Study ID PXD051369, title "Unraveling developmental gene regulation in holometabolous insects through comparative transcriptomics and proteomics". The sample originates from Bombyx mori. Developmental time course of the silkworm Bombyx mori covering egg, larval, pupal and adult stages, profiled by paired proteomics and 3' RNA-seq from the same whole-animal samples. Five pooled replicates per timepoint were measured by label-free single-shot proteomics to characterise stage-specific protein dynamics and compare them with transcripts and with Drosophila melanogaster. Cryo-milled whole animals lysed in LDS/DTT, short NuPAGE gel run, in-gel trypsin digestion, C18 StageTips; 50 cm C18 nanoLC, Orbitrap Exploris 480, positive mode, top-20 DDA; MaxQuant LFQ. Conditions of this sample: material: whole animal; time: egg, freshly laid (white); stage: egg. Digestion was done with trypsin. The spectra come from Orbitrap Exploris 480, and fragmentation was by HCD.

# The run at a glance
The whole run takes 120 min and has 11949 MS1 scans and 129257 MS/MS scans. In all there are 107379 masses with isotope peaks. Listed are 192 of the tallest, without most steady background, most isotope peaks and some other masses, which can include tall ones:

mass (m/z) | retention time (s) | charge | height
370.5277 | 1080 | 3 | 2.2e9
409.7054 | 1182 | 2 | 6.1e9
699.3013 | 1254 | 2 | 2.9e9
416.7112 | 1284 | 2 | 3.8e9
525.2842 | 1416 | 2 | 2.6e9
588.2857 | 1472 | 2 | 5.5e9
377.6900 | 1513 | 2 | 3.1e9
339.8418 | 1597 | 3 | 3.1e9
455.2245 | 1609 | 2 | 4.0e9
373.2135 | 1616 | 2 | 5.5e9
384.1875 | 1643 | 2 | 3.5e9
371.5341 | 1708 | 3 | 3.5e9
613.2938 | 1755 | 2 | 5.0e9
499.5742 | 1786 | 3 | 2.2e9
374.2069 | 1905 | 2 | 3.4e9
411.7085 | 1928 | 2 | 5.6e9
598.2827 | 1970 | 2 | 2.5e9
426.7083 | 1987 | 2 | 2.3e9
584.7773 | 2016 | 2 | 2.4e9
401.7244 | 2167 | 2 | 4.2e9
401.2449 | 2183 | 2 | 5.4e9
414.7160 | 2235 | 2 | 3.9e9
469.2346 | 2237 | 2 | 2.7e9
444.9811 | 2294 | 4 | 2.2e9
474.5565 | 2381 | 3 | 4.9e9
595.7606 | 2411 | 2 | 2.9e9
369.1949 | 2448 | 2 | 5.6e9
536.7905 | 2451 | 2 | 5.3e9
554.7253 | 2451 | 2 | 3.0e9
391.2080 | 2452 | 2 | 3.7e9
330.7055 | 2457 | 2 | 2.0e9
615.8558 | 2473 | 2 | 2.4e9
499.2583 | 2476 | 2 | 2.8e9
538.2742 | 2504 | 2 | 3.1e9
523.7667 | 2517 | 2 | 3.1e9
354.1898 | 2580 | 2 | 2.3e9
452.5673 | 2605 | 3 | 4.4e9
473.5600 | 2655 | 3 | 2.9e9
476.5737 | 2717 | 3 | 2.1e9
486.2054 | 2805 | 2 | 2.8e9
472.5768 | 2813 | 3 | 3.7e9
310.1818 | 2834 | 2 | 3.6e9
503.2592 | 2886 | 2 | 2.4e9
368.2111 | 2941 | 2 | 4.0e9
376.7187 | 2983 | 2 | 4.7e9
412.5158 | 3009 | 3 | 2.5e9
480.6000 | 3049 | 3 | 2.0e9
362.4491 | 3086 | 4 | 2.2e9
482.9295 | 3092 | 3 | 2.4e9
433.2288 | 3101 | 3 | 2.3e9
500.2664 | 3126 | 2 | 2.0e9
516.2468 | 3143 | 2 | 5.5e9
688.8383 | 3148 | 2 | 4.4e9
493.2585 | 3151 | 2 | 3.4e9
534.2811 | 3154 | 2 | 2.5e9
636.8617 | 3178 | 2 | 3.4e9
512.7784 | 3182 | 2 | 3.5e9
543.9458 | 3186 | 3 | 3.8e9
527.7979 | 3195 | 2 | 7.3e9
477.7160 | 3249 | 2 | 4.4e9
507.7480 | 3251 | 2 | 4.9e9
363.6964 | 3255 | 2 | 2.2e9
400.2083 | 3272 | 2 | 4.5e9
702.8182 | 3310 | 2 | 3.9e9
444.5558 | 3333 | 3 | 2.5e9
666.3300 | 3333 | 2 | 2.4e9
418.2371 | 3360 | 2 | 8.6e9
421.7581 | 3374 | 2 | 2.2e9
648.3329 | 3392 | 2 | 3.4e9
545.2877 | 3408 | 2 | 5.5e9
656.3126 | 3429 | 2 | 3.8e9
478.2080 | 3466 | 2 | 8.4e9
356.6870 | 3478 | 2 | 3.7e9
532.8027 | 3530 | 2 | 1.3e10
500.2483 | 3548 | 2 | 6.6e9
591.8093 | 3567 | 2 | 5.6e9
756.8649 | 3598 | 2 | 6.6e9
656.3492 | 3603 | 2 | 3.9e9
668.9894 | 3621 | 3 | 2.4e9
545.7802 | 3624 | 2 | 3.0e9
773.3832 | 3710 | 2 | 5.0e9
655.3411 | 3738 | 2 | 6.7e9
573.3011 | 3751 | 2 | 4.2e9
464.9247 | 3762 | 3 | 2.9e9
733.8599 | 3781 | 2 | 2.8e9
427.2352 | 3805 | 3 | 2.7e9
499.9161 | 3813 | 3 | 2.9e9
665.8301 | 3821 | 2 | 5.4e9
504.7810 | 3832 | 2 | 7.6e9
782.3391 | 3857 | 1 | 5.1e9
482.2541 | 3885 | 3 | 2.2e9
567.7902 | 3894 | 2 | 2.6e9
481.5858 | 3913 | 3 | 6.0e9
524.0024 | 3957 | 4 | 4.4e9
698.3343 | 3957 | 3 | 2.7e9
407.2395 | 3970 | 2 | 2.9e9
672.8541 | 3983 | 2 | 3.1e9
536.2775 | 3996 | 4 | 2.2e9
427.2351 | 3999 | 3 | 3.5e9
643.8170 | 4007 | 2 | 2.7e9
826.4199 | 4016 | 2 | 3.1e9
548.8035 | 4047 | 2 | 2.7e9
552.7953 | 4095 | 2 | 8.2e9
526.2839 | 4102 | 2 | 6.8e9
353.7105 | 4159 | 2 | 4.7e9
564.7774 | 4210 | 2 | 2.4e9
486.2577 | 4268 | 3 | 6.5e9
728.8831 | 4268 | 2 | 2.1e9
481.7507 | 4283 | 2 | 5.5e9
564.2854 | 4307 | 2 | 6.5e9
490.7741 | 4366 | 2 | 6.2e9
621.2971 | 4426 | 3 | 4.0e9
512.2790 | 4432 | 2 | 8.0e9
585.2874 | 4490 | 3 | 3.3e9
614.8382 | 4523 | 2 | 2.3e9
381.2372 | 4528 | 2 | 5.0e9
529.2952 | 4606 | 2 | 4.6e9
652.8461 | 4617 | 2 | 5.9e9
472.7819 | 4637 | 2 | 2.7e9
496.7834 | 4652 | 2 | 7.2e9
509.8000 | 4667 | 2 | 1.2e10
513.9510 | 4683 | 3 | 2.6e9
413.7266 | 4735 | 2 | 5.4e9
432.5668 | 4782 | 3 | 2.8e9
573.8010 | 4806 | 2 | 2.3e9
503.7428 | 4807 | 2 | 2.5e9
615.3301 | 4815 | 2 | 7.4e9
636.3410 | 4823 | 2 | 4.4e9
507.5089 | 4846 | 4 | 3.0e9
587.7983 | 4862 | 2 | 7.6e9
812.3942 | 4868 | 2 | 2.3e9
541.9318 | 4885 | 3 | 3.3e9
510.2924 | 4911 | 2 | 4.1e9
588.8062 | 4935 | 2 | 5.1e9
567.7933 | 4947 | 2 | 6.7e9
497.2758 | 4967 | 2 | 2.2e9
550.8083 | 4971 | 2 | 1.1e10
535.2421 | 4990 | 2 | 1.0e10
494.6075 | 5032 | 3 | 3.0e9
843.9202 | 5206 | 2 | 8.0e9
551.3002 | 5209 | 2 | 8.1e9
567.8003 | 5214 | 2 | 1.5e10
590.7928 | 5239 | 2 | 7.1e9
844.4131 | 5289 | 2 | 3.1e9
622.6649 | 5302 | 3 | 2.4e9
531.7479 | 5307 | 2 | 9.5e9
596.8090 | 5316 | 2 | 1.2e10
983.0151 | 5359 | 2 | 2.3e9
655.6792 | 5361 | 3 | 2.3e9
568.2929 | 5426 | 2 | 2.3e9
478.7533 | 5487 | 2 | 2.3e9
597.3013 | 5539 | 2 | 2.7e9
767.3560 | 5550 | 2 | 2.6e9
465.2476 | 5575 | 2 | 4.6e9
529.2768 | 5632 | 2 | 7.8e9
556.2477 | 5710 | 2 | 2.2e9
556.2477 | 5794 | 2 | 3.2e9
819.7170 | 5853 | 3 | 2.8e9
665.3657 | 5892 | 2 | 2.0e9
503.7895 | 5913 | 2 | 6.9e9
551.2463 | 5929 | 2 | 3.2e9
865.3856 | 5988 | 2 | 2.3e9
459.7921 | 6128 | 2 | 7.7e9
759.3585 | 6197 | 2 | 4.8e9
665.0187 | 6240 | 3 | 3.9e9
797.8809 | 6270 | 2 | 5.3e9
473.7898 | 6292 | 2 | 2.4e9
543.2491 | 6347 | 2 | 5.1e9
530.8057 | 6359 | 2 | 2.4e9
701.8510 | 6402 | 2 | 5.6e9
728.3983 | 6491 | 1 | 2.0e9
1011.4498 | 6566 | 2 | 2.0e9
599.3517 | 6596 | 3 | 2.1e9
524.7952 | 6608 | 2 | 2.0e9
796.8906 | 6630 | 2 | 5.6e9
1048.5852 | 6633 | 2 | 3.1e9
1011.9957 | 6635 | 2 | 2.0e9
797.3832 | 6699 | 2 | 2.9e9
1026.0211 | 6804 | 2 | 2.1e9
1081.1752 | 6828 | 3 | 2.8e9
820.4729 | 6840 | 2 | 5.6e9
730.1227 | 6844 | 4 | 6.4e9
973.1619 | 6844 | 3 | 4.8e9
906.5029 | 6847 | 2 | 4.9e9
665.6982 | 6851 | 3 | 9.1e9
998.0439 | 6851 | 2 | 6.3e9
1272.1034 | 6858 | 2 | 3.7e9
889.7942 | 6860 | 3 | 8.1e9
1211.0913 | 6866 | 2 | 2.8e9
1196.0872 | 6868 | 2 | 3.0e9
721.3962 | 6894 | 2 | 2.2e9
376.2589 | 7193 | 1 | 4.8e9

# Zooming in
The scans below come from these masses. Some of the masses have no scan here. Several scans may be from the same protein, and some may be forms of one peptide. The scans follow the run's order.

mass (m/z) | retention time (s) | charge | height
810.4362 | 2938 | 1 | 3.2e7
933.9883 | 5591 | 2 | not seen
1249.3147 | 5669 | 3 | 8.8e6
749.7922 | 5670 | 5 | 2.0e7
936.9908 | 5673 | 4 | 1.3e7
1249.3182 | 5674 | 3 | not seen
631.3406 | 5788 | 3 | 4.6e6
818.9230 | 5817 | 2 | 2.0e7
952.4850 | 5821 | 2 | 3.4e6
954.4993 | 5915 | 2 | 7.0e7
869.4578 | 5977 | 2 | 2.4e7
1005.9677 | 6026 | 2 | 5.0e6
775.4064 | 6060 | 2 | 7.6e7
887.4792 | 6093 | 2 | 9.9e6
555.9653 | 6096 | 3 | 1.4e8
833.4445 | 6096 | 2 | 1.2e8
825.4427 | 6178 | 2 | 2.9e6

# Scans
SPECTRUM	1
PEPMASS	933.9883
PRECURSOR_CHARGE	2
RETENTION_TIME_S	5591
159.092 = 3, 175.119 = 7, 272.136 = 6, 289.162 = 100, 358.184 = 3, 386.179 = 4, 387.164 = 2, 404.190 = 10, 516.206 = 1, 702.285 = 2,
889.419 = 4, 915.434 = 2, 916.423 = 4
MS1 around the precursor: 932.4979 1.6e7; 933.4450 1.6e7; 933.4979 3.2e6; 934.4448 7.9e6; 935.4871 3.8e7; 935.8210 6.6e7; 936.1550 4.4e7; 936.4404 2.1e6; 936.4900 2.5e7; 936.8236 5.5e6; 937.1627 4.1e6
Ion assignments: no assignments
Interpretation: unassigned

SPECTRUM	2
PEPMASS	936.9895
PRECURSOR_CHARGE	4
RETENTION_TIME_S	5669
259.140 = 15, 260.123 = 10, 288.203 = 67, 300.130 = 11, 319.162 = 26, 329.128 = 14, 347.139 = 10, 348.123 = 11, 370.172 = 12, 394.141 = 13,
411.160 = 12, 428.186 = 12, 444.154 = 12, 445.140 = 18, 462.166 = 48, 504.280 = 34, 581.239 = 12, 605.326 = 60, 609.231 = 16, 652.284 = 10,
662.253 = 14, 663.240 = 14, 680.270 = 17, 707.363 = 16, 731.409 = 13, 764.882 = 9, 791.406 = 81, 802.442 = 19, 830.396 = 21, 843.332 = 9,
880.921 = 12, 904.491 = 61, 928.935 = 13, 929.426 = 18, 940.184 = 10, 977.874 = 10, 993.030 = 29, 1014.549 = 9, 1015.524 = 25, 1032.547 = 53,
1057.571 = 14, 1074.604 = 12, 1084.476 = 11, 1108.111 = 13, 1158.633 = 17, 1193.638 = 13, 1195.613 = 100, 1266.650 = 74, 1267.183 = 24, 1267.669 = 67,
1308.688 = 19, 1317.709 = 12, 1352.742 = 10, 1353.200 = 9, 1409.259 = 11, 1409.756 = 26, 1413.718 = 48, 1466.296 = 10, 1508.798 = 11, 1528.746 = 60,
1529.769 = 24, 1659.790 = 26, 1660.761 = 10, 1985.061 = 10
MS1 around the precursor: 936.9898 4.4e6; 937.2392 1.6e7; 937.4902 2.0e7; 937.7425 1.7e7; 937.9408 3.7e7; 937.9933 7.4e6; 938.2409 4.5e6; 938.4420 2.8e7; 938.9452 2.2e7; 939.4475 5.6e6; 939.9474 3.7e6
Ion assignments:
* 288.203 = y2 +LR
* 731.409 = y6
* 802.442 = y7 +A
* 1074.604 = y9 +SK[Carbamidomethyl]
* 1308.688 = y11 +SF
* 1508.798 = y13 +SL
* 1985.061 = y17
* 993.030 = y17^2
* 1193.638 = y21^2
* 1267.183 = y22^2 +F
* 1409.259 = y25^2 +NAV
* 260.123 = b3 +SAT
* 1057.571 = y9-17
* 370.172 = b4-18
* 428.186 = b5-17
* 1409.756 = y25^2+i
Interpretation: SATQGNQQINAVFATTKPEIHSLSFSK[Carbamidomethyl]ALQSDLR 40%
Protein: a variant or close relative of Vitellogenin (VG, Q27309), if the peptide is right

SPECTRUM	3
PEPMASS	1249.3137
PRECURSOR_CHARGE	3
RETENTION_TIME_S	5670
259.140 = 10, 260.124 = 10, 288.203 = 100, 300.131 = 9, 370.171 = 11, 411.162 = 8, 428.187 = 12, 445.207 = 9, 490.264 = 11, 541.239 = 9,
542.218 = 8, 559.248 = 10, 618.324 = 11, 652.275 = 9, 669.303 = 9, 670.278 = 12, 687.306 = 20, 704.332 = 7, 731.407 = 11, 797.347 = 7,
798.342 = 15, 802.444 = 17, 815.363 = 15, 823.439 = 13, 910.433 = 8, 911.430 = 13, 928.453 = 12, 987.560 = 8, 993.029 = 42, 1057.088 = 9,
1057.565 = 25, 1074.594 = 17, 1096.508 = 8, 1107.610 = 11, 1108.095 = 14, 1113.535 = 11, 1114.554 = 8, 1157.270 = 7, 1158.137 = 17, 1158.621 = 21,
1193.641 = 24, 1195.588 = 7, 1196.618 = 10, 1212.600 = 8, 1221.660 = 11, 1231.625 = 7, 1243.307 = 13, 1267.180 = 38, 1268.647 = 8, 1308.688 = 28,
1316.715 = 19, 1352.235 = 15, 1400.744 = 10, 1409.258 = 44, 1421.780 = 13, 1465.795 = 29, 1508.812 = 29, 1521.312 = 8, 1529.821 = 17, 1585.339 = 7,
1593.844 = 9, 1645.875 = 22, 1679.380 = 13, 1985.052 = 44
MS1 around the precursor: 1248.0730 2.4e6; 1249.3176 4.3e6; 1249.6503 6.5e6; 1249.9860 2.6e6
Ion assignments:
* 288.203 = y2 +LR
* 490.264 = y4 +SD
* 618.324 = y5 +Q
* 731.407 = y6 +L
* 802.444 = y7 +A
* 1057.565 = y18^2
* 1108.095 = y19^2 +T
* 1158.621 = y20^2 +T
* 1196.618 = y32^3
* 260.124 = b3 +SAT
* 445.207 = b5 +QG
* 559.248 = b6 +N
* 687.306 = b7 +Q
* 815.363 = b8 +Q
* 928.453 = b9 +I
* 1113.535 = b11 +NA
* 1212.600 = b12 +V
* 1308.688 = y23-17^2
* 1400.744 = y25-18^2
* 1521.312 = y27-18^2
* 1585.339 = y28-18^2
* 370.171 = b4-18
* 541.239 = b6-18
* 542.218 = b6-17
* 669.303 = b7-18
* 670.278 = b7-17
* 797.347 = b8-18
* 798.342 = b8-17
* 910.433 = b9-18
* 911.430 = b9-17
* 1096.508 = b11-17
* 1195.588 = b12-17
* 1243.307 = precursor-18^3
* 300.131 = int. QGN
* 428.187 = int. QGNQ
Interpretation: SATQGNQQINAVFATTKPEIHSLSFSK[Carboxymethyl]ALQSDLR 20%; SATQGNQQINAVFATTK[Carboxymethyl]PEIHSLSFSKALQSDLR 15%
Protein: a variant or close relative of Vitellogenin (VG, Q27309), if the peptide is right

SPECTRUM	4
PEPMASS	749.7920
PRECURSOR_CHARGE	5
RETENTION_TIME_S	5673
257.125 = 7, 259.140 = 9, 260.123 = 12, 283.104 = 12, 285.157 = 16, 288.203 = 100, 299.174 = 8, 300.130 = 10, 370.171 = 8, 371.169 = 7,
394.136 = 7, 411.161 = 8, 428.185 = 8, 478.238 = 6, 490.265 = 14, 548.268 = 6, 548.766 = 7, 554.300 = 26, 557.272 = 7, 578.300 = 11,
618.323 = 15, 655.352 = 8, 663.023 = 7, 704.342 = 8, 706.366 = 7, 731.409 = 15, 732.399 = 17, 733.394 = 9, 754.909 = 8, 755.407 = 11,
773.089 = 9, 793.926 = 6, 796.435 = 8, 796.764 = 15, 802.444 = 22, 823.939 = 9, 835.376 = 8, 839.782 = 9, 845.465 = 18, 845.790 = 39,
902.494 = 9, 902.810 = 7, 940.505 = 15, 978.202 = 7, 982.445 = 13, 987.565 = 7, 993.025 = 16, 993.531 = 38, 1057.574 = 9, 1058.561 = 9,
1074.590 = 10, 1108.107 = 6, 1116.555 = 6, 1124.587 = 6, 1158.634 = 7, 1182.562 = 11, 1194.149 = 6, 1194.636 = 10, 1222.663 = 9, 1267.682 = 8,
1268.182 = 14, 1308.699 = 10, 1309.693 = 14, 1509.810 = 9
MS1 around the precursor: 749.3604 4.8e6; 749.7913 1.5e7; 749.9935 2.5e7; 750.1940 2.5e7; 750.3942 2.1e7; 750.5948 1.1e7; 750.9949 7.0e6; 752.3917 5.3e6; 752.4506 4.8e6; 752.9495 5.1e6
Ion assignments:
* 288.203 = y2 +LR
* 490.265 = y4 +SD
* 618.323 = y5 +Q
* 731.409 = y6 +L
* 802.444 = y7 +A
* 987.565 = y8 +K[Carbamidomethyl]
* 1074.590 = y9 +S
* 1308.699 = y11 +SF
* 754.909 = y13^2 +SL
* 993.025 = y17^2
* 260.123 = b3 +SAT
* 1057.574 = y9-17
* 370.171 = b4-18
* 428.185 = b5-17
* 285.157 = int. NAV
* 299.174 = int. INA
* 300.130 = int. QGN
* 371.169 = int. NQQ
* 755.407 = y13^2+i
* 1309.693 = y11+i
Interpretation: SATQGNQQINAVFATTKPEIHSLSFSK[Carbamidomethyl]ALQSDLR 40%
Protein: a variant or close relative of Vitellogenin (VG, Q27309), if the peptide is right

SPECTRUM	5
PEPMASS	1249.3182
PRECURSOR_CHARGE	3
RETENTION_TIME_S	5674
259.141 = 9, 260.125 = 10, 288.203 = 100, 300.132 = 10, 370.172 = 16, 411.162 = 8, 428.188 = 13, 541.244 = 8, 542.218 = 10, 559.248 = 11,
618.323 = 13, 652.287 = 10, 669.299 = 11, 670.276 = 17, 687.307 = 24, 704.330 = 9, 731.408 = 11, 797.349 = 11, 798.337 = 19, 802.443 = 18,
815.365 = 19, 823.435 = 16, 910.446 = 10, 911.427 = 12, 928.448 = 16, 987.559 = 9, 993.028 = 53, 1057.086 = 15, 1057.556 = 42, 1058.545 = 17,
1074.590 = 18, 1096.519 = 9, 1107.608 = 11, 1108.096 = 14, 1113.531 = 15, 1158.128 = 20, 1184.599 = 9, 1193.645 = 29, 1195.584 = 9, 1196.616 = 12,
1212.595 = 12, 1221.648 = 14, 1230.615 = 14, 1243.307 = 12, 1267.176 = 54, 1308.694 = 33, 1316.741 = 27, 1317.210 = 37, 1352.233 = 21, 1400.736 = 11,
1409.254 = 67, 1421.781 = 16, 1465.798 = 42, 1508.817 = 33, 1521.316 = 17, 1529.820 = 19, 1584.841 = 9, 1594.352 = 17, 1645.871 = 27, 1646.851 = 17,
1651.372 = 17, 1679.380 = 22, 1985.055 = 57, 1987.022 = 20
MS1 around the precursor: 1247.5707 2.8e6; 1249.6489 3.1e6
Ion assignments:
* 288.203 = y2 +LR
* 618.323 = y5 +QSD
* 731.408 = y6 +L
* 802.443 = y7 +A
* 1646.851 = y14
* 1057.556 = y18^2
* 1108.096 = y19^2 +T
* 1317.210 = y23^2
* 1594.352 = y28^2
* 1651.372 = y29^2 +N
* 1196.616 = y32^3 +TQG
* 260.125 = b3 +SAT
* 559.248 = b6 +QGN
* 687.307 = b7 +Q
* 815.365 = b8 +Q
* 928.448 = b9 +I
* 1113.531 = b11 +NA
* 1212.595 = b12 +V
* 1058.545 = y9-17
* 1308.694 = y23-17^2
* 1400.736 = y25-18^2
* 1521.316 = y27-18^2
* 370.172 = b4-18
* 541.244 = b6-18
* 542.218 = b6-17
* 669.299 = b7-18
* 670.276 = b7-17
* 797.349 = b8-18
* 798.337 = b8-17
* 910.446 = b9-18
* 911.427 = b9-17
* 1096.519 = b11-17
* 1195.584 = b12-17
* 1184.599 = a12
* 1243.307 = precursor-18^3
* 300.132 = int. QGN
* 428.188 = int. QGNQ
Interpretation: SATQGNQQINAVFATTKPEIHSLSFSK[Carboxymethyl]ALQSDLR 35%
Protein: a variant or close relative of Vitellogenin (VG, Q27309), if the peptide is right

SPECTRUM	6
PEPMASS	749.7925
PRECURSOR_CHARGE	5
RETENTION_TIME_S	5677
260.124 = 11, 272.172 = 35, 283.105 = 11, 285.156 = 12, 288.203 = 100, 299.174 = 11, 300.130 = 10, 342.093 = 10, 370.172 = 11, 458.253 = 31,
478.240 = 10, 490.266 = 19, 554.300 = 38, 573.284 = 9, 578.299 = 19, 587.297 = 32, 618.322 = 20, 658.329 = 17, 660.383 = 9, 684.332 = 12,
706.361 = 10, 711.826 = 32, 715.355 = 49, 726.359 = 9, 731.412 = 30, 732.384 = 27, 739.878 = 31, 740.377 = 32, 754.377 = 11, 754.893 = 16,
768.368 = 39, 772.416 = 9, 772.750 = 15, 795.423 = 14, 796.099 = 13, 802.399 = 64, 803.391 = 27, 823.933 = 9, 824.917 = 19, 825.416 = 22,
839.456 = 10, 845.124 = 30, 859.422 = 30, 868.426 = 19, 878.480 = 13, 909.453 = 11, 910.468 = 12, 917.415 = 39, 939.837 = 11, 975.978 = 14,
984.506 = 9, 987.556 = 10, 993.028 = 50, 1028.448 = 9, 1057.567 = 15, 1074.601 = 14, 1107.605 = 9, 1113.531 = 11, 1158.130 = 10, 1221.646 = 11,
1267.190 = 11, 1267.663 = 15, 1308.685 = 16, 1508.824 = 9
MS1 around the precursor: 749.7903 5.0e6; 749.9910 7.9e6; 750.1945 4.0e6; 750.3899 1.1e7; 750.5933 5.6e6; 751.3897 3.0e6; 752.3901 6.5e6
Ion assignments:
* 288.203 = y2 +LR
* 490.266 = y4 +SD
* 618.322 = y5 +Q
* 731.412 = y6 +L
* 987.556 = y8 +K[Carbamidomethyl]A
* 1074.601 = y9 +S
* 1221.646 = y10 +F
* 1308.685 = y11 +S
* 1508.824 = y13 +SL
* 754.893 = y13^2
* 993.028 = y17^2
* 1107.605 = y19^2 +TK
* 1158.130 = y20^2 +T
* 772.416 = y20^3
* 796.099 = y21^3 +A
* 1267.190 = y22^2 +F
* 845.124 = y22^3
* 939.837 = y25^3 +NAV
* 732.384 = y33^5
* 260.124 = b3 +SAT
* 1113.531 = b11
* 1057.567 = y9-17
* 984.506 = y17-17^2
* 370.172 = b4-18
* 285.156 = int. NAV
* 299.174 = int. INA
* 300.130 = int. QGN
* 772.750 = y20^3+i
Interpretation: SATQGNQQINAVFATTKPEIHSLSFSK[Carbamidomethyl]ALQSDLR 75%
Protein: a variant or close relative of Vitellogenin (VG, Q27309), if the peptide is right

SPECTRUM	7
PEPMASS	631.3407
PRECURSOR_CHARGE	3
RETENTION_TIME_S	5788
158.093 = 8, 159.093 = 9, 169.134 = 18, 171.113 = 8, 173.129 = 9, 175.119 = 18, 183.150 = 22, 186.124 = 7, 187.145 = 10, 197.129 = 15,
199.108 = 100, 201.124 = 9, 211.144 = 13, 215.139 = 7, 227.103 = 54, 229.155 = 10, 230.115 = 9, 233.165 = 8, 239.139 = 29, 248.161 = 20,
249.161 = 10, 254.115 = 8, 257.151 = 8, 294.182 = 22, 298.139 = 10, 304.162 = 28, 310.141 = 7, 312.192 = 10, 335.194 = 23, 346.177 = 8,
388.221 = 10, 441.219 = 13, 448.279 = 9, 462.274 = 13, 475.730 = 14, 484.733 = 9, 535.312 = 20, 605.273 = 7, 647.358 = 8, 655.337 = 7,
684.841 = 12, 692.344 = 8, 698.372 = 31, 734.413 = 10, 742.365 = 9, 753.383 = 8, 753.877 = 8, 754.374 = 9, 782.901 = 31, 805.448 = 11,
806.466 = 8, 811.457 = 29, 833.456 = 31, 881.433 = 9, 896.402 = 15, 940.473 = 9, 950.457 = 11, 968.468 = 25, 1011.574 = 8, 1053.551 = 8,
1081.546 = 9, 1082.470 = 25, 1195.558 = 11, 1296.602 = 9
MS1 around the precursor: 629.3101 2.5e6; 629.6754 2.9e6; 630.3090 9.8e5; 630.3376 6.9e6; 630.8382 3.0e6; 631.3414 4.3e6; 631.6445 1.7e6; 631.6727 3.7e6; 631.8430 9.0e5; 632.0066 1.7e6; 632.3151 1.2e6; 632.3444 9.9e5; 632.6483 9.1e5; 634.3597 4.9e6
Ion assignments:
* 248.161 = y2 +TK
* 335.194 = y3 +S
* 448.279 = y4 +L
* 535.312 = y5 +S
* 698.372 = y6 +Y
* 811.457 = y7 +L
* 1011.574 = y9 +SI
* 833.456 = y15^2
* 227.103 = b2 +[Delta:H(2)C(2)]-AE
* 298.139 = b3 +A
* 753.383 = b7
* 881.433 = b8 +Q
* 441.219 = b8^2
* 968.468 = b9 +S
* 484.733 = b9^2
* 1081.546 = b10 +I
* 159.093 = y3-18^2
* 950.457 = b9-18
* 475.730 = b9-18^2
* 199.108 = a2
* 940.473 = a9
* 1053.551 = a10
* 173.129 = int. SI-28
* 201.124 = int. SI
Interpretation: [Delta:H(2)C(2)]-AEAMRPAQSILYSLSTK 75%
Protein: a variant or close relative of Vitellogenin (VG, Q27309), if the peptide is right

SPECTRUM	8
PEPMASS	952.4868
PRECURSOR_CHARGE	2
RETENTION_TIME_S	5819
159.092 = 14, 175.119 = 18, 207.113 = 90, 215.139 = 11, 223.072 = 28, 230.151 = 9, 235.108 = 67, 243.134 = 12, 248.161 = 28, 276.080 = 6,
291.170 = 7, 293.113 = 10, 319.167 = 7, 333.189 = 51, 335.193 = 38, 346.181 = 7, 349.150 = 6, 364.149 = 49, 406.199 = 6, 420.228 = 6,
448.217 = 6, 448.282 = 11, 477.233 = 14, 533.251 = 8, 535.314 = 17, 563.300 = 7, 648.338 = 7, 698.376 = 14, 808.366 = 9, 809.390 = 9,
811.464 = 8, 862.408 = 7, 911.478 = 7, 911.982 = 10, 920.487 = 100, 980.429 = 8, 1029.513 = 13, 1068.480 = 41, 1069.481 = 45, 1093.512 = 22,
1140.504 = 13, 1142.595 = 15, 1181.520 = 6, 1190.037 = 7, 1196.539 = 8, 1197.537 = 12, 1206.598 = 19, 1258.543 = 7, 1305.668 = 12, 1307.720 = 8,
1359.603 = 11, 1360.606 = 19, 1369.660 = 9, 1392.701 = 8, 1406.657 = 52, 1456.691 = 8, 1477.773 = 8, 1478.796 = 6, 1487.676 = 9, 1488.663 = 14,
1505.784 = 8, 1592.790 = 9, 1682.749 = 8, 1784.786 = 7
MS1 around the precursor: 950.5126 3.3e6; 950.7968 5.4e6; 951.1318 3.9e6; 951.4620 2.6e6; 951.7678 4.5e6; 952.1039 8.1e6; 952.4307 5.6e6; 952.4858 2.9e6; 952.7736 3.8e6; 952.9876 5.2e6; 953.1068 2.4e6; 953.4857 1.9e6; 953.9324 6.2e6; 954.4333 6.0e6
Ion assignments:
* 248.161 = y2 +TK
* 335.193 = y3 +S
* 448.282 = y4 +L
* 535.314 = y5 +S
* 698.376 = y6 +Y
* 811.464 = y7 +L
* 1307.720 = y12
* 223.072 = b2 +AE[Cation:Na]
* 980.429 = b9
* 1093.512 = b10 +I
* 1206.598 = b11 +L
* 1369.660 = b12 +Y
* 1456.691 = b13 +S
* 230.151 = y2-18
* 533.251 = b5-64
* 1029.513 = b10-64
* 1142.595 = b11-64
* 1305.668 = b12-64
* 1392.701 = b13-64
* 1505.784 = b14-64
* 920.487 = precursor-64^2
Interpretation: AEAM[Oxidation]RPAQSILYSLSTK, carrying a sodium ion in place of a proton (+21.982 Da) at an undetermined site 90%
Protein: a variant or close relative of Vitellogenin (VG, Q27309)

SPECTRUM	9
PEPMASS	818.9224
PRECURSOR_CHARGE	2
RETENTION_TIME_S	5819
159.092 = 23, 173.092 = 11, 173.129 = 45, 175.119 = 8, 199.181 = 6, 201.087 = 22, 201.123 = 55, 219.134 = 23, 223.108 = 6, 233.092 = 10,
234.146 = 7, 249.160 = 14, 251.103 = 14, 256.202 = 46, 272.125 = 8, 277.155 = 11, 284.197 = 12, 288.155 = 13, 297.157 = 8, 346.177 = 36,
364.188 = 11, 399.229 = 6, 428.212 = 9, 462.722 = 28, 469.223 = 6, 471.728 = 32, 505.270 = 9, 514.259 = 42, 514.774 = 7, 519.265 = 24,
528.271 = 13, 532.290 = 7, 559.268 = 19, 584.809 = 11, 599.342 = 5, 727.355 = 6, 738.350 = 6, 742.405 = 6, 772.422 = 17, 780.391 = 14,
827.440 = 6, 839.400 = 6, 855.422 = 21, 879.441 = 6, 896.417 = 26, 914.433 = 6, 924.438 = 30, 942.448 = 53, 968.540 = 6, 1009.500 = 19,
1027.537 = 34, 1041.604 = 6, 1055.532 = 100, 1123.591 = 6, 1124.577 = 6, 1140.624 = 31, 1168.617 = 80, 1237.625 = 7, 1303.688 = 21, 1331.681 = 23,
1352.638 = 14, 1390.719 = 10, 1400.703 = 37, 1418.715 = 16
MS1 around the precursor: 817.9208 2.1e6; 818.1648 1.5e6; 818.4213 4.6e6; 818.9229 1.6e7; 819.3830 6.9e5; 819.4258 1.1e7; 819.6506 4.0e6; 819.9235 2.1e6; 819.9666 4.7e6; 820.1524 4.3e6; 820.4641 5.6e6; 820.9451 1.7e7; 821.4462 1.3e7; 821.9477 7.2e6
Ion assignments:
* 219.134 = y2 +LS
* 201.087 = b2 +AE
* 272.125 = b3 +A
* 559.268 = b5 +MR
* 727.355 = b7 +PA
* 855.422 = b8 +Q
* 428.212 = b8^2
* 942.448 = b9 +S
* 471.728 = b9^2
* 1055.532 = b10 +I
* 528.271 = b10^2
* 1168.617 = b11 +L
* 584.809 = b11^2
* 1331.681 = b12 +Y
* 1418.715 = b13 +S
* 201.123 = y2-18
* 288.155 = y3-18
* 924.438 = b9-18
* 462.722 = b9-18^2
* 519.265 = b10-18^2
* 1400.703 = b13-18
* 173.092 = a2
* 1027.537 = a10
* 1140.624 = a11
* 1303.688 = a12
* 1390.719 = a13
* 223.108 = int. YS-28
* 233.092 = int. YS-18
* 249.160 = int. LY-28
* 251.103 = int. YS
* 277.155 = int. LY
* 297.157 = int. PAQ
* 346.177 = int. LYS-18
* 364.188 = int. LYS
Interpretation: AEAMRPAQSILYSLS 99%
Protein: a variant or close relative of Vitellogenin (VG, Q27309)

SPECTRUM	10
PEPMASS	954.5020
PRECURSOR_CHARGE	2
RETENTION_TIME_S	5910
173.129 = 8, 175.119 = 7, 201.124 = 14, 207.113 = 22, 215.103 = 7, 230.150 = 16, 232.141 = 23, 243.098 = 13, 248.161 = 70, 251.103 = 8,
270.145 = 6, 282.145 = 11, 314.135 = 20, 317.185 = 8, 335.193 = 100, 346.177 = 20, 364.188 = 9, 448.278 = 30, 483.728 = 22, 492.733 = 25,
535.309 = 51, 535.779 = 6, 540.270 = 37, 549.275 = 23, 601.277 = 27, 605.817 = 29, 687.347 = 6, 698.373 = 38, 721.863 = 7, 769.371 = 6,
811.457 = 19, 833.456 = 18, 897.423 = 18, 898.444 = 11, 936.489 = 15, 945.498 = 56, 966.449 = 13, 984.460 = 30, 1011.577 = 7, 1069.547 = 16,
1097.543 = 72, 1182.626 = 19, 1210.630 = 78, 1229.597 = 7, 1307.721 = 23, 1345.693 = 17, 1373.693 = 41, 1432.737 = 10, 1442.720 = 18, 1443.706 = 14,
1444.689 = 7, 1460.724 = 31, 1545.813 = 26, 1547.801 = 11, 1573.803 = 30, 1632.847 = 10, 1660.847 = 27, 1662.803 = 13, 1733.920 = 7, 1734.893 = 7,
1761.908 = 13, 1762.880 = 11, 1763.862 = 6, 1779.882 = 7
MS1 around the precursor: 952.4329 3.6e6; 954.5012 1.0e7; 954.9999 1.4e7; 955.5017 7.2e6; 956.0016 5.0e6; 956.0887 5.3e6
Relative to scan 8, the neutral mass is about 4.03 Da heavier. The peaks in common include scan 8's y2, y3, y4, y5, y6, y7 and y12. Shifted by that mass: scan 8's b9 to 984.460, b10 to 1097.543, b11 to 1210.630, b12 to 1373.693, b13 to 1460.724.
Ion assignments:
* 248.161 = y2 +TK
* 335.193 = y3 +S
* 448.278 = y4 +L
* 535.309 = y5 +S
* 698.373 = y6 +Y
* 811.457 = y7 +L
* 1011.577 = y9 +SI
* 1307.721 = y12 +PAQ
* 833.456 = y15^2 +AMR
* 243.098 = b2 +[Acetyl]-AE
* 314.135 = b3 +A
* 601.277 = b5 +MR
* 769.371 = b7 +PA
* 897.423 = b8 +Q
* 984.460 = b9 +S
* 492.733 = b9^2
* 1097.543 = b10 +I
* 549.275 = b10^2
* 1210.630 = b11 +L
* 605.817 = b11^2
* 1373.693 = b12 +Y
* 687.347 = b12^2
* 1460.724 = b13 +S
* 1573.803 = b14 +L
* 1660.847 = b15 +S
* 230.150 = y2-18
* 317.185 = y3-18
* 966.449 = b9-18
* 483.728 = b9-18^2
* 540.270 = b10-18^2
* 1442.720 = b13-18
* 1443.706 = b13-17
* 721.863 = b13-18^2
* 215.103 = a2
* 1069.547 = a10
* 1182.626 = a11
* 1345.693 = a12
* 1432.737 = a13
* 1545.813 = a14
* 1632.847 = a15
* 945.498 = precursor-18^2
* 173.129 = int. SI-28
* 201.124 = int. SI
* 251.103 = int. YS
* 346.177 = int. LYS-18
* 364.188 = int. LYS
Interpretation: [Acetyl]-AEAMRPAQSILYSLSTK 65%
Protein: a variant or close relative of Vitellogenin (VG, Q27309), if the peptide is right

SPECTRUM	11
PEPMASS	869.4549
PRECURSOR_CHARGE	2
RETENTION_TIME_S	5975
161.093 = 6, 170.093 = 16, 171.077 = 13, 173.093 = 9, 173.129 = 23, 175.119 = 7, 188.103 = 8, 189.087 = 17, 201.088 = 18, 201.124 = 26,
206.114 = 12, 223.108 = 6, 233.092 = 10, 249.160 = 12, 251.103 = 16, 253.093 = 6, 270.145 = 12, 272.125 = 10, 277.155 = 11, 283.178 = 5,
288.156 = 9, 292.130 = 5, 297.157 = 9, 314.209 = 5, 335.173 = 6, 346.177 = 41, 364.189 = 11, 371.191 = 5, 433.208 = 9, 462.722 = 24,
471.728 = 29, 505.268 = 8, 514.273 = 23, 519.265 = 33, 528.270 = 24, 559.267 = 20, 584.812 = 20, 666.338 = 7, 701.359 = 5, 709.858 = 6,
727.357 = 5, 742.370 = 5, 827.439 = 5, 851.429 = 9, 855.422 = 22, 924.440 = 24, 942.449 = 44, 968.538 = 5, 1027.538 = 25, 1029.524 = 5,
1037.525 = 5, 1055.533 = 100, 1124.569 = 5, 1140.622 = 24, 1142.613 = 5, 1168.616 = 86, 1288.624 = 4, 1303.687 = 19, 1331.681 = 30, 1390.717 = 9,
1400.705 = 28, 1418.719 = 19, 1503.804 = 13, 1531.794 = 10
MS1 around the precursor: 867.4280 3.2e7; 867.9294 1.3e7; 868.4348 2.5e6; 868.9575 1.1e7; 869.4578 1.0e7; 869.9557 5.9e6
Compared with scan 9, this peptide measures about 101.06 Da heavier. Recurring here: scan 9's b9, b9^2, b10, b10^2, b11, b11^2, b12 and b13.
Ion assignments:
* 201.088 = b2 +AE
* 272.125 = b3 +A
* 559.267 = b5 +MR
* 727.357 = b7 +PA
* 855.422 = b8 +Q
* 942.449 = b9 +S
* 471.728 = b9^2
* 1055.533 = b10 +I
* 528.270 = b10^2
* 1168.616 = b11 +L
* 584.812 = b11^2
* 1331.681 = b12 +Y
* 666.338 = b12^2
* 1418.719 = b13 +S
* 709.858 = b13^2
* 1531.794 = b14 +L
* 189.087 = y2-18
* 924.440 = b9-18
* 462.722 = b9-18^2
* 1037.525 = b10-18
* 519.265 = b10-18^2
* 1400.705 = b13-18
* 173.093 = a2
* 1027.538 = a10
* 1140.622 = a11
* 1303.687 = a12
* 1390.717 = a13
* 1503.804 = a14
* 173.129 = int. SI-28
* 201.124 = int. SI
* 223.108 = int. YS-28
* 233.092 = int. YS-18
* 249.160 = int. LY-28
* 251.103 = int. YS
* 270.145 = int. SLS-18
* 277.155 = int. LY
* 288.156 = int. SLS
* 297.157 = int. PAQ
* 314.209 = int. SIL
* 346.177 = int. LYS-18
* 364.189 = int. LYS
Interpretation: AEAMRPAQSILYSLST 90%
Protein: a variant or close relative of Vitellogenin (VG, Q27309)

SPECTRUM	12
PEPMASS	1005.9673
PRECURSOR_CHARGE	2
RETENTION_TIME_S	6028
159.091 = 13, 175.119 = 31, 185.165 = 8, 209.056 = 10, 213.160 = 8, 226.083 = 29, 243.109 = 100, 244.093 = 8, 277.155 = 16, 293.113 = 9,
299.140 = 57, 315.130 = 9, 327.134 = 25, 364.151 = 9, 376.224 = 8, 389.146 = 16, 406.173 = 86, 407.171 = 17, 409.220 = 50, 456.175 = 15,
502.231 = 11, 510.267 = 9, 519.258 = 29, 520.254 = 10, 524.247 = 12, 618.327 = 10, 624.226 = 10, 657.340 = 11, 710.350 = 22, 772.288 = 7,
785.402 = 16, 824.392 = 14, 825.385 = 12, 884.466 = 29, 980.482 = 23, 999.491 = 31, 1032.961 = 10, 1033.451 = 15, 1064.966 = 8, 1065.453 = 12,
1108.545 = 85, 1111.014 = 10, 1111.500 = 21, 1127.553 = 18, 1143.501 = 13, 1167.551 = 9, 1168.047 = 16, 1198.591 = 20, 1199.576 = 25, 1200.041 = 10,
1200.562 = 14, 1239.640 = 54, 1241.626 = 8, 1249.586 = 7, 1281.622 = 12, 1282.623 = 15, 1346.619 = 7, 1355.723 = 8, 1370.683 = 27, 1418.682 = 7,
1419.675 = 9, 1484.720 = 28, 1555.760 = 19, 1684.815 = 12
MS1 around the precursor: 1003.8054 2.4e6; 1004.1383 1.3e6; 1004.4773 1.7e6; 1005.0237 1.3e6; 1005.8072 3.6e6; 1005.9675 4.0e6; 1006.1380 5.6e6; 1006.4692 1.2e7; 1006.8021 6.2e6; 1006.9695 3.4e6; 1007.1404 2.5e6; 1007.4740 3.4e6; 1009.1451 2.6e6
Ion assignments:
* 175.119 = y1 +R
* 409.220 = y3 +YA
* 510.267 = y4 +T
* 657.340 = y5 +F
* 785.402 = y6 +Q
* 884.466 = y7 +V
* 999.491 = y8 +D
* 1484.720 = y12
* 1555.760 = y13 +A
* 1684.815 = y14 +E
* 327.134 = b2 +YY
* 456.175 = b3 +E
* 624.226 = b5 +AN[Ammonia-loss]
* 1370.683 = y11-17
* 299.140 = a2
* 364.151 = int. YEA
Interpretation: YYEAN[Ammonia-loss]M[Oxidation]IKDVQFTYAR 40%
Protein: a variant or close relative of Vitellogenin (VG, Q27309), if the peptide is right

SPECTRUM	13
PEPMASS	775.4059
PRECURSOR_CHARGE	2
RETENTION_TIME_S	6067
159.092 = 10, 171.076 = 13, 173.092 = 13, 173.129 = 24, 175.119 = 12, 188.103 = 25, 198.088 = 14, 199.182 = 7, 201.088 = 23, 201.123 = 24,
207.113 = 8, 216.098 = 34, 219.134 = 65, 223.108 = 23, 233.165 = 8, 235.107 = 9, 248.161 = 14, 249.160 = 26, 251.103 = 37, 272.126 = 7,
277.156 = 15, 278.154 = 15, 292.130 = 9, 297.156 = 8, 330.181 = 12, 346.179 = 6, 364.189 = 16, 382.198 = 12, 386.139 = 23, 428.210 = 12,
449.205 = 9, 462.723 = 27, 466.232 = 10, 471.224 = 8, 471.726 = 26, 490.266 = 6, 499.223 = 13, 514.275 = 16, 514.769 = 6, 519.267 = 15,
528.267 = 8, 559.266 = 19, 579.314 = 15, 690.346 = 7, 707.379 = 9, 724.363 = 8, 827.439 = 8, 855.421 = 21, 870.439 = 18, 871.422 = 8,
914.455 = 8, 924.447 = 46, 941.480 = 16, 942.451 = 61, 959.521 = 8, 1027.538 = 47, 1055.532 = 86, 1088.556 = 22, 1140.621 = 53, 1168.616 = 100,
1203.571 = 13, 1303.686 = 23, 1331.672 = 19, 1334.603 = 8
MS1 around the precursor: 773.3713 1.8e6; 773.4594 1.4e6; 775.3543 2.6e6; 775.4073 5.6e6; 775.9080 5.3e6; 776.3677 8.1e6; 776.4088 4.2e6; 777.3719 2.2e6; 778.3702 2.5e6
Relative to scan 9, this peptide measures about 87.03 Da lighter. The peaks in common include that scan's b8, b8^2, b9, b9^2, b10, b10^2, b11 and b12.
Ion assignments:
* 219.134 = y2 +SL
* 382.198 = y3 +Y
* 201.088 = b2 +AE
* 272.126 = b3 +A
* 559.266 = b5 +MR
* 855.421 = b8 +PAQ
* 428.210 = b8^2
* 942.451 = b9 +S
* 471.726 = b9^2
* 1055.532 = b10 +I
* 528.267 = b10^2
* 1168.616 = b11 +L
* 1331.672 = b12 +Y
* 201.123 = y2-18
* 364.189 = y3-18
* 924.447 = b9-18
* 462.723 = b9-18^2
* 519.267 = b10-18^2
* 173.092 = a2
* 914.455 = a9
* 1027.538 = a10
* 1140.621 = a11
* 1303.686 = a12
* 188.103 = int. QS-28
* 198.088 = int. QS-18
* 216.098 = int. QS
* 223.108 = int. YS-28
* 249.160 = int. LY-28
* 251.103 = int. YS
* 277.156 = int. LY
* 297.156 = int. PAQ
Interpretation: AEAMRPAQSILYSL 99%
Protein: a variant or close relative of Vitellogenin (VG, Q27309)

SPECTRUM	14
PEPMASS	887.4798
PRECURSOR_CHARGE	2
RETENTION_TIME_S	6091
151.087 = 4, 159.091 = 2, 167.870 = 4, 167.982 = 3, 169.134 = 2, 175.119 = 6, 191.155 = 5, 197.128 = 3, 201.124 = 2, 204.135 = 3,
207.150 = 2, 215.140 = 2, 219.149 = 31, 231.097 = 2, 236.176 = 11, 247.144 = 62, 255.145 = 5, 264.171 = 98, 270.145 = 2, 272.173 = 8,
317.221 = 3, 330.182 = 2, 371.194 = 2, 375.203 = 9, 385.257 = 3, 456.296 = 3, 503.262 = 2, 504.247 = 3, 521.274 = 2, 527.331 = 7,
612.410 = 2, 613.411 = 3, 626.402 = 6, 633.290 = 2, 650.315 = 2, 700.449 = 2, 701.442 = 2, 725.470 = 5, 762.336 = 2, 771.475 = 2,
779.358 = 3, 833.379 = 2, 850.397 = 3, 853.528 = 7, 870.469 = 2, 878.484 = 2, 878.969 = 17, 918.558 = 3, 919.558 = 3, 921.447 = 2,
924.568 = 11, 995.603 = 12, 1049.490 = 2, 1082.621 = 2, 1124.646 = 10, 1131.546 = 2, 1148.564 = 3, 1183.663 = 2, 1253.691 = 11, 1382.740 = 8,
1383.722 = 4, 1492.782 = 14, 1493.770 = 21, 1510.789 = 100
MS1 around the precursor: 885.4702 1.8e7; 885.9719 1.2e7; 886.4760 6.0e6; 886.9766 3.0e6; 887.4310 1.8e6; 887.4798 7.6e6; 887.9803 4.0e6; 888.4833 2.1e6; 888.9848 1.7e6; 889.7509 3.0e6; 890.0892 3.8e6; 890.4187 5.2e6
Ion assignments: no assignments
Interpretation: not identified

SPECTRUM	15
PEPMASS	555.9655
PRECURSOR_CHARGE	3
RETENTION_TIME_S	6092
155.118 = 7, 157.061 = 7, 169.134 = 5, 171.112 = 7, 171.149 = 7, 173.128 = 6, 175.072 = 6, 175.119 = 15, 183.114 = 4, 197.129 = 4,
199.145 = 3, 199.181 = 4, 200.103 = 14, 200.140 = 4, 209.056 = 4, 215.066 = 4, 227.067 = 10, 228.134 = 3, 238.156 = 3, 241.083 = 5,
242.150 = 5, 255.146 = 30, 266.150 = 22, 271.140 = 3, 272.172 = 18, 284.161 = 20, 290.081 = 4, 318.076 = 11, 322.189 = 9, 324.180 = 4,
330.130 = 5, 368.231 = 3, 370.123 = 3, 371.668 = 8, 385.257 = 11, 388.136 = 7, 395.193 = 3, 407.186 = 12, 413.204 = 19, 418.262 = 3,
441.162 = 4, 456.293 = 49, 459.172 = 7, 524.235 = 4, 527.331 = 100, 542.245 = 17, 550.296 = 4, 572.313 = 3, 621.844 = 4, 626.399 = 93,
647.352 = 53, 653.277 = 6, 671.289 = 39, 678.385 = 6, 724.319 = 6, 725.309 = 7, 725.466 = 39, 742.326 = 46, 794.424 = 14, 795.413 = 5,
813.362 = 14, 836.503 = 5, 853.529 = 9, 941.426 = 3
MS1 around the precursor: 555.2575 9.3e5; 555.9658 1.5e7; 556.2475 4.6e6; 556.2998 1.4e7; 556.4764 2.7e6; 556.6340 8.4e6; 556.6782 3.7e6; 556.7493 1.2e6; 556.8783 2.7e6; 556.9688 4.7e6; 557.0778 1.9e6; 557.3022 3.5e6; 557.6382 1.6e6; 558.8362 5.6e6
Ion assignments:
* 175.119 = y1 +R
* 272.172 = y2 +P
* 385.257 = y3 +L
* 456.293 = y4 +A
* 527.331 = y5 +A
* 626.399 = y6 +V
* 725.466 = y7 +V
* 853.529 = y8 +Q
* 284.161 = b2 +[Acetyl]-IQ
* 413.204 = b3 +E
* 542.245 = b4 +E
* 671.289 = b5 +E
* 742.326 = b6 +A
* 813.362 = b7 +A
* 941.426 = b8 +Q
* 255.146 = y2-17
* 368.231 = y3-17
* 836.503 = y8-17
* 266.150 = b2-18
* 395.193 = b3-18
* 524.235 = b4-18
* 653.277 = b5-18
* 724.319 = b6-18
* 171.112 = int. VA
* 171.149 = int. VV-28
* 199.145 = int. VV
* 200.103 = int. AQ
* 200.140 = int. QV-28
* 228.134 = int. QV
* 242.150 = int. VAA
* 271.140 = int. AAQ
* 330.130 = int. EEA
* 370.123 = int. EEE-18
* 388.136 = int. EEE
* 459.172 = int. EEEA
Interpretation: [Acetyl]-IQEEEAAQVVAALPR 90%
Protein: a variant or close relative of Vitellogenin (VG, Q27309)

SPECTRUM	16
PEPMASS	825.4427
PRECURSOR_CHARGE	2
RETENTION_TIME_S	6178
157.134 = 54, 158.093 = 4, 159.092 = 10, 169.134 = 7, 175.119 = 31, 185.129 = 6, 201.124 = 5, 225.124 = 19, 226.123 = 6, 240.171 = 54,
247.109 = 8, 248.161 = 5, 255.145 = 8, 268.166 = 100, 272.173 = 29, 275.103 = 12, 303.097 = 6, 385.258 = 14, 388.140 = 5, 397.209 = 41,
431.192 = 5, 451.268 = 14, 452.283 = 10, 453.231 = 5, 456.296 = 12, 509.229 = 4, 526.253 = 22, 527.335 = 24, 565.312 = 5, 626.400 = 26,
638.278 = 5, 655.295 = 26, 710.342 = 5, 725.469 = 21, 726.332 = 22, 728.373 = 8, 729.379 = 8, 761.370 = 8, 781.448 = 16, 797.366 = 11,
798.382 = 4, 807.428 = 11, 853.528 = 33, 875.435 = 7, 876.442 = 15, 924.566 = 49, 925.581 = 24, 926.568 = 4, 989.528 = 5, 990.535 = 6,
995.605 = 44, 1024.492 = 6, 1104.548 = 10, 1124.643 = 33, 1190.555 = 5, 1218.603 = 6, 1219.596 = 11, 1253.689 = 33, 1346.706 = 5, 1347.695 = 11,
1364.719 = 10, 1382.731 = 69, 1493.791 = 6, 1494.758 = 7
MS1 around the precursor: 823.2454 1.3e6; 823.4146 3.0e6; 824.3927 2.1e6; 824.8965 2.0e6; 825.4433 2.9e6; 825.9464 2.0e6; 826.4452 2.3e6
Relative to scan 15, the neutral mass is about 16.00 Da lighter. The peaks in common include that scan's y1, y2, y3, y4, y5, y6, y7 and y8. Moved by the same mass: scan 15's b3 to 397.209, b4 to 526.253, b5 to 655.295, b6 to 726.332, b7 to 797.366.
Ion assignments:
* 175.119 = y1 +R
* 272.173 = y2 +P
* 385.258 = y3 +L
* 456.296 = y4 +A
* 527.335 = y5 +A
* 626.400 = y6 +V
* 725.469 = y7 +V
* 853.528 = y8 +Q
* 924.566 = y9 +A
* 995.605 = y10 +A
* 1124.643 = y11 +E
* 1253.689 = y12 +E
* 1382.731 = y13 +E
* 268.166 = b2 +[Delta:H(2)C(2)]-IQ
* 397.209 = b3 +E
* 526.253 = b4 +E
* 655.295 = b5 +E
* 726.332 = b6 +A
* 797.366 = b7 +A
* 1024.492 = b9 +QV
* 158.093 = y1-17
* 255.145 = y2-17
* 1364.719 = y13-18
* 509.229 = b4-17
* 240.171 = a2
* 157.134 = int. AL-28
* 185.129 = int. AL
Interpretation: [Delta:H(2)C(2)]-IQEEEAAQVVAALPR 85%
Protein: a variant or close relative of Vitellogenin (VG, Q27309)

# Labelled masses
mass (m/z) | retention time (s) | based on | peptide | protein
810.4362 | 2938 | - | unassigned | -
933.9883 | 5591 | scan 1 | unassigned | -
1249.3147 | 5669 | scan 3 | SATQGNQQINAVFATTKPEIHSLSFSK[Carboxymethyl]ALQSDLR (only a guess) | a variant or close relative of VG, if the peptide is right
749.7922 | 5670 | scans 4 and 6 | SATQGNQQINAVFATTKPEIHSLSFSK[Carbamidomethyl]ALQSDLR (uncertain) | a variant or close relative of VG, if the peptide is right
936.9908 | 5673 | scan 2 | SATQGNQQINAVFATTKPEIHSLSFSK[Carbamidomethyl]ALQSDLR (only a guess) | a variant or close relative of VG, if the peptide is right
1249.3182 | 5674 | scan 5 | SATQGNQQINAVFATTKPEIHSLSFSK[Carboxymethyl]ALQSDLR (only a guess) | a variant or close relative of VG, if the peptide is right
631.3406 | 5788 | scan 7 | [Delta:H(2)C(2)]-AEAMRPAQSILYSLSTK (uncertain) | a variant or close relative of VG, if the peptide is right
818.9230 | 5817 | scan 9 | AEAMRPAQSILYSLS | a variant or close relative of VG
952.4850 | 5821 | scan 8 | AEAM[Oxidation]RPAQSILYSLSTK, carrying a sodium ion in place of a proton (+21.982 Da) at an undetermined site | a variant or close relative of VG
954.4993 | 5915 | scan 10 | [Acetyl]-AEAMRPAQSILYSLSTK (uncertain) | a variant or close relative of VG, if the peptide is right
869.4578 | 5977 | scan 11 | AEAMRPAQSILYSLST | a variant or close relative of VG
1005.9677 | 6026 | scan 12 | YYEAN[Ammonia-loss]M[Oxidation]IKDVQFTYAR (only a guess) | a variant or close relative of VG, if the peptide is right
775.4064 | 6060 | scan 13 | AEAMRPAQSILYSL | a variant or close relative of VG
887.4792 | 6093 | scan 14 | unassigned | -
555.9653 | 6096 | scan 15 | [Acetyl]-IQEEEAAQVVAALPR | a variant or close relative of VG
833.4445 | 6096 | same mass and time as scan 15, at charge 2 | [Acetyl]-IQEEEAAQVVAALPR | a variant or close relative of VG
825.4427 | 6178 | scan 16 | [Delta:H(2)C(2)]-IQEEEAAQVVAALPR | a variant or close relative of VG

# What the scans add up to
- Scans 8, 9, 11, 13, 15 and 16: 5 peptides of Vitellogenin (VG, Q27309) or of its close relatives. Scans 2, 3, 4, 5, 6, 7, 10 and 12 may belong here too.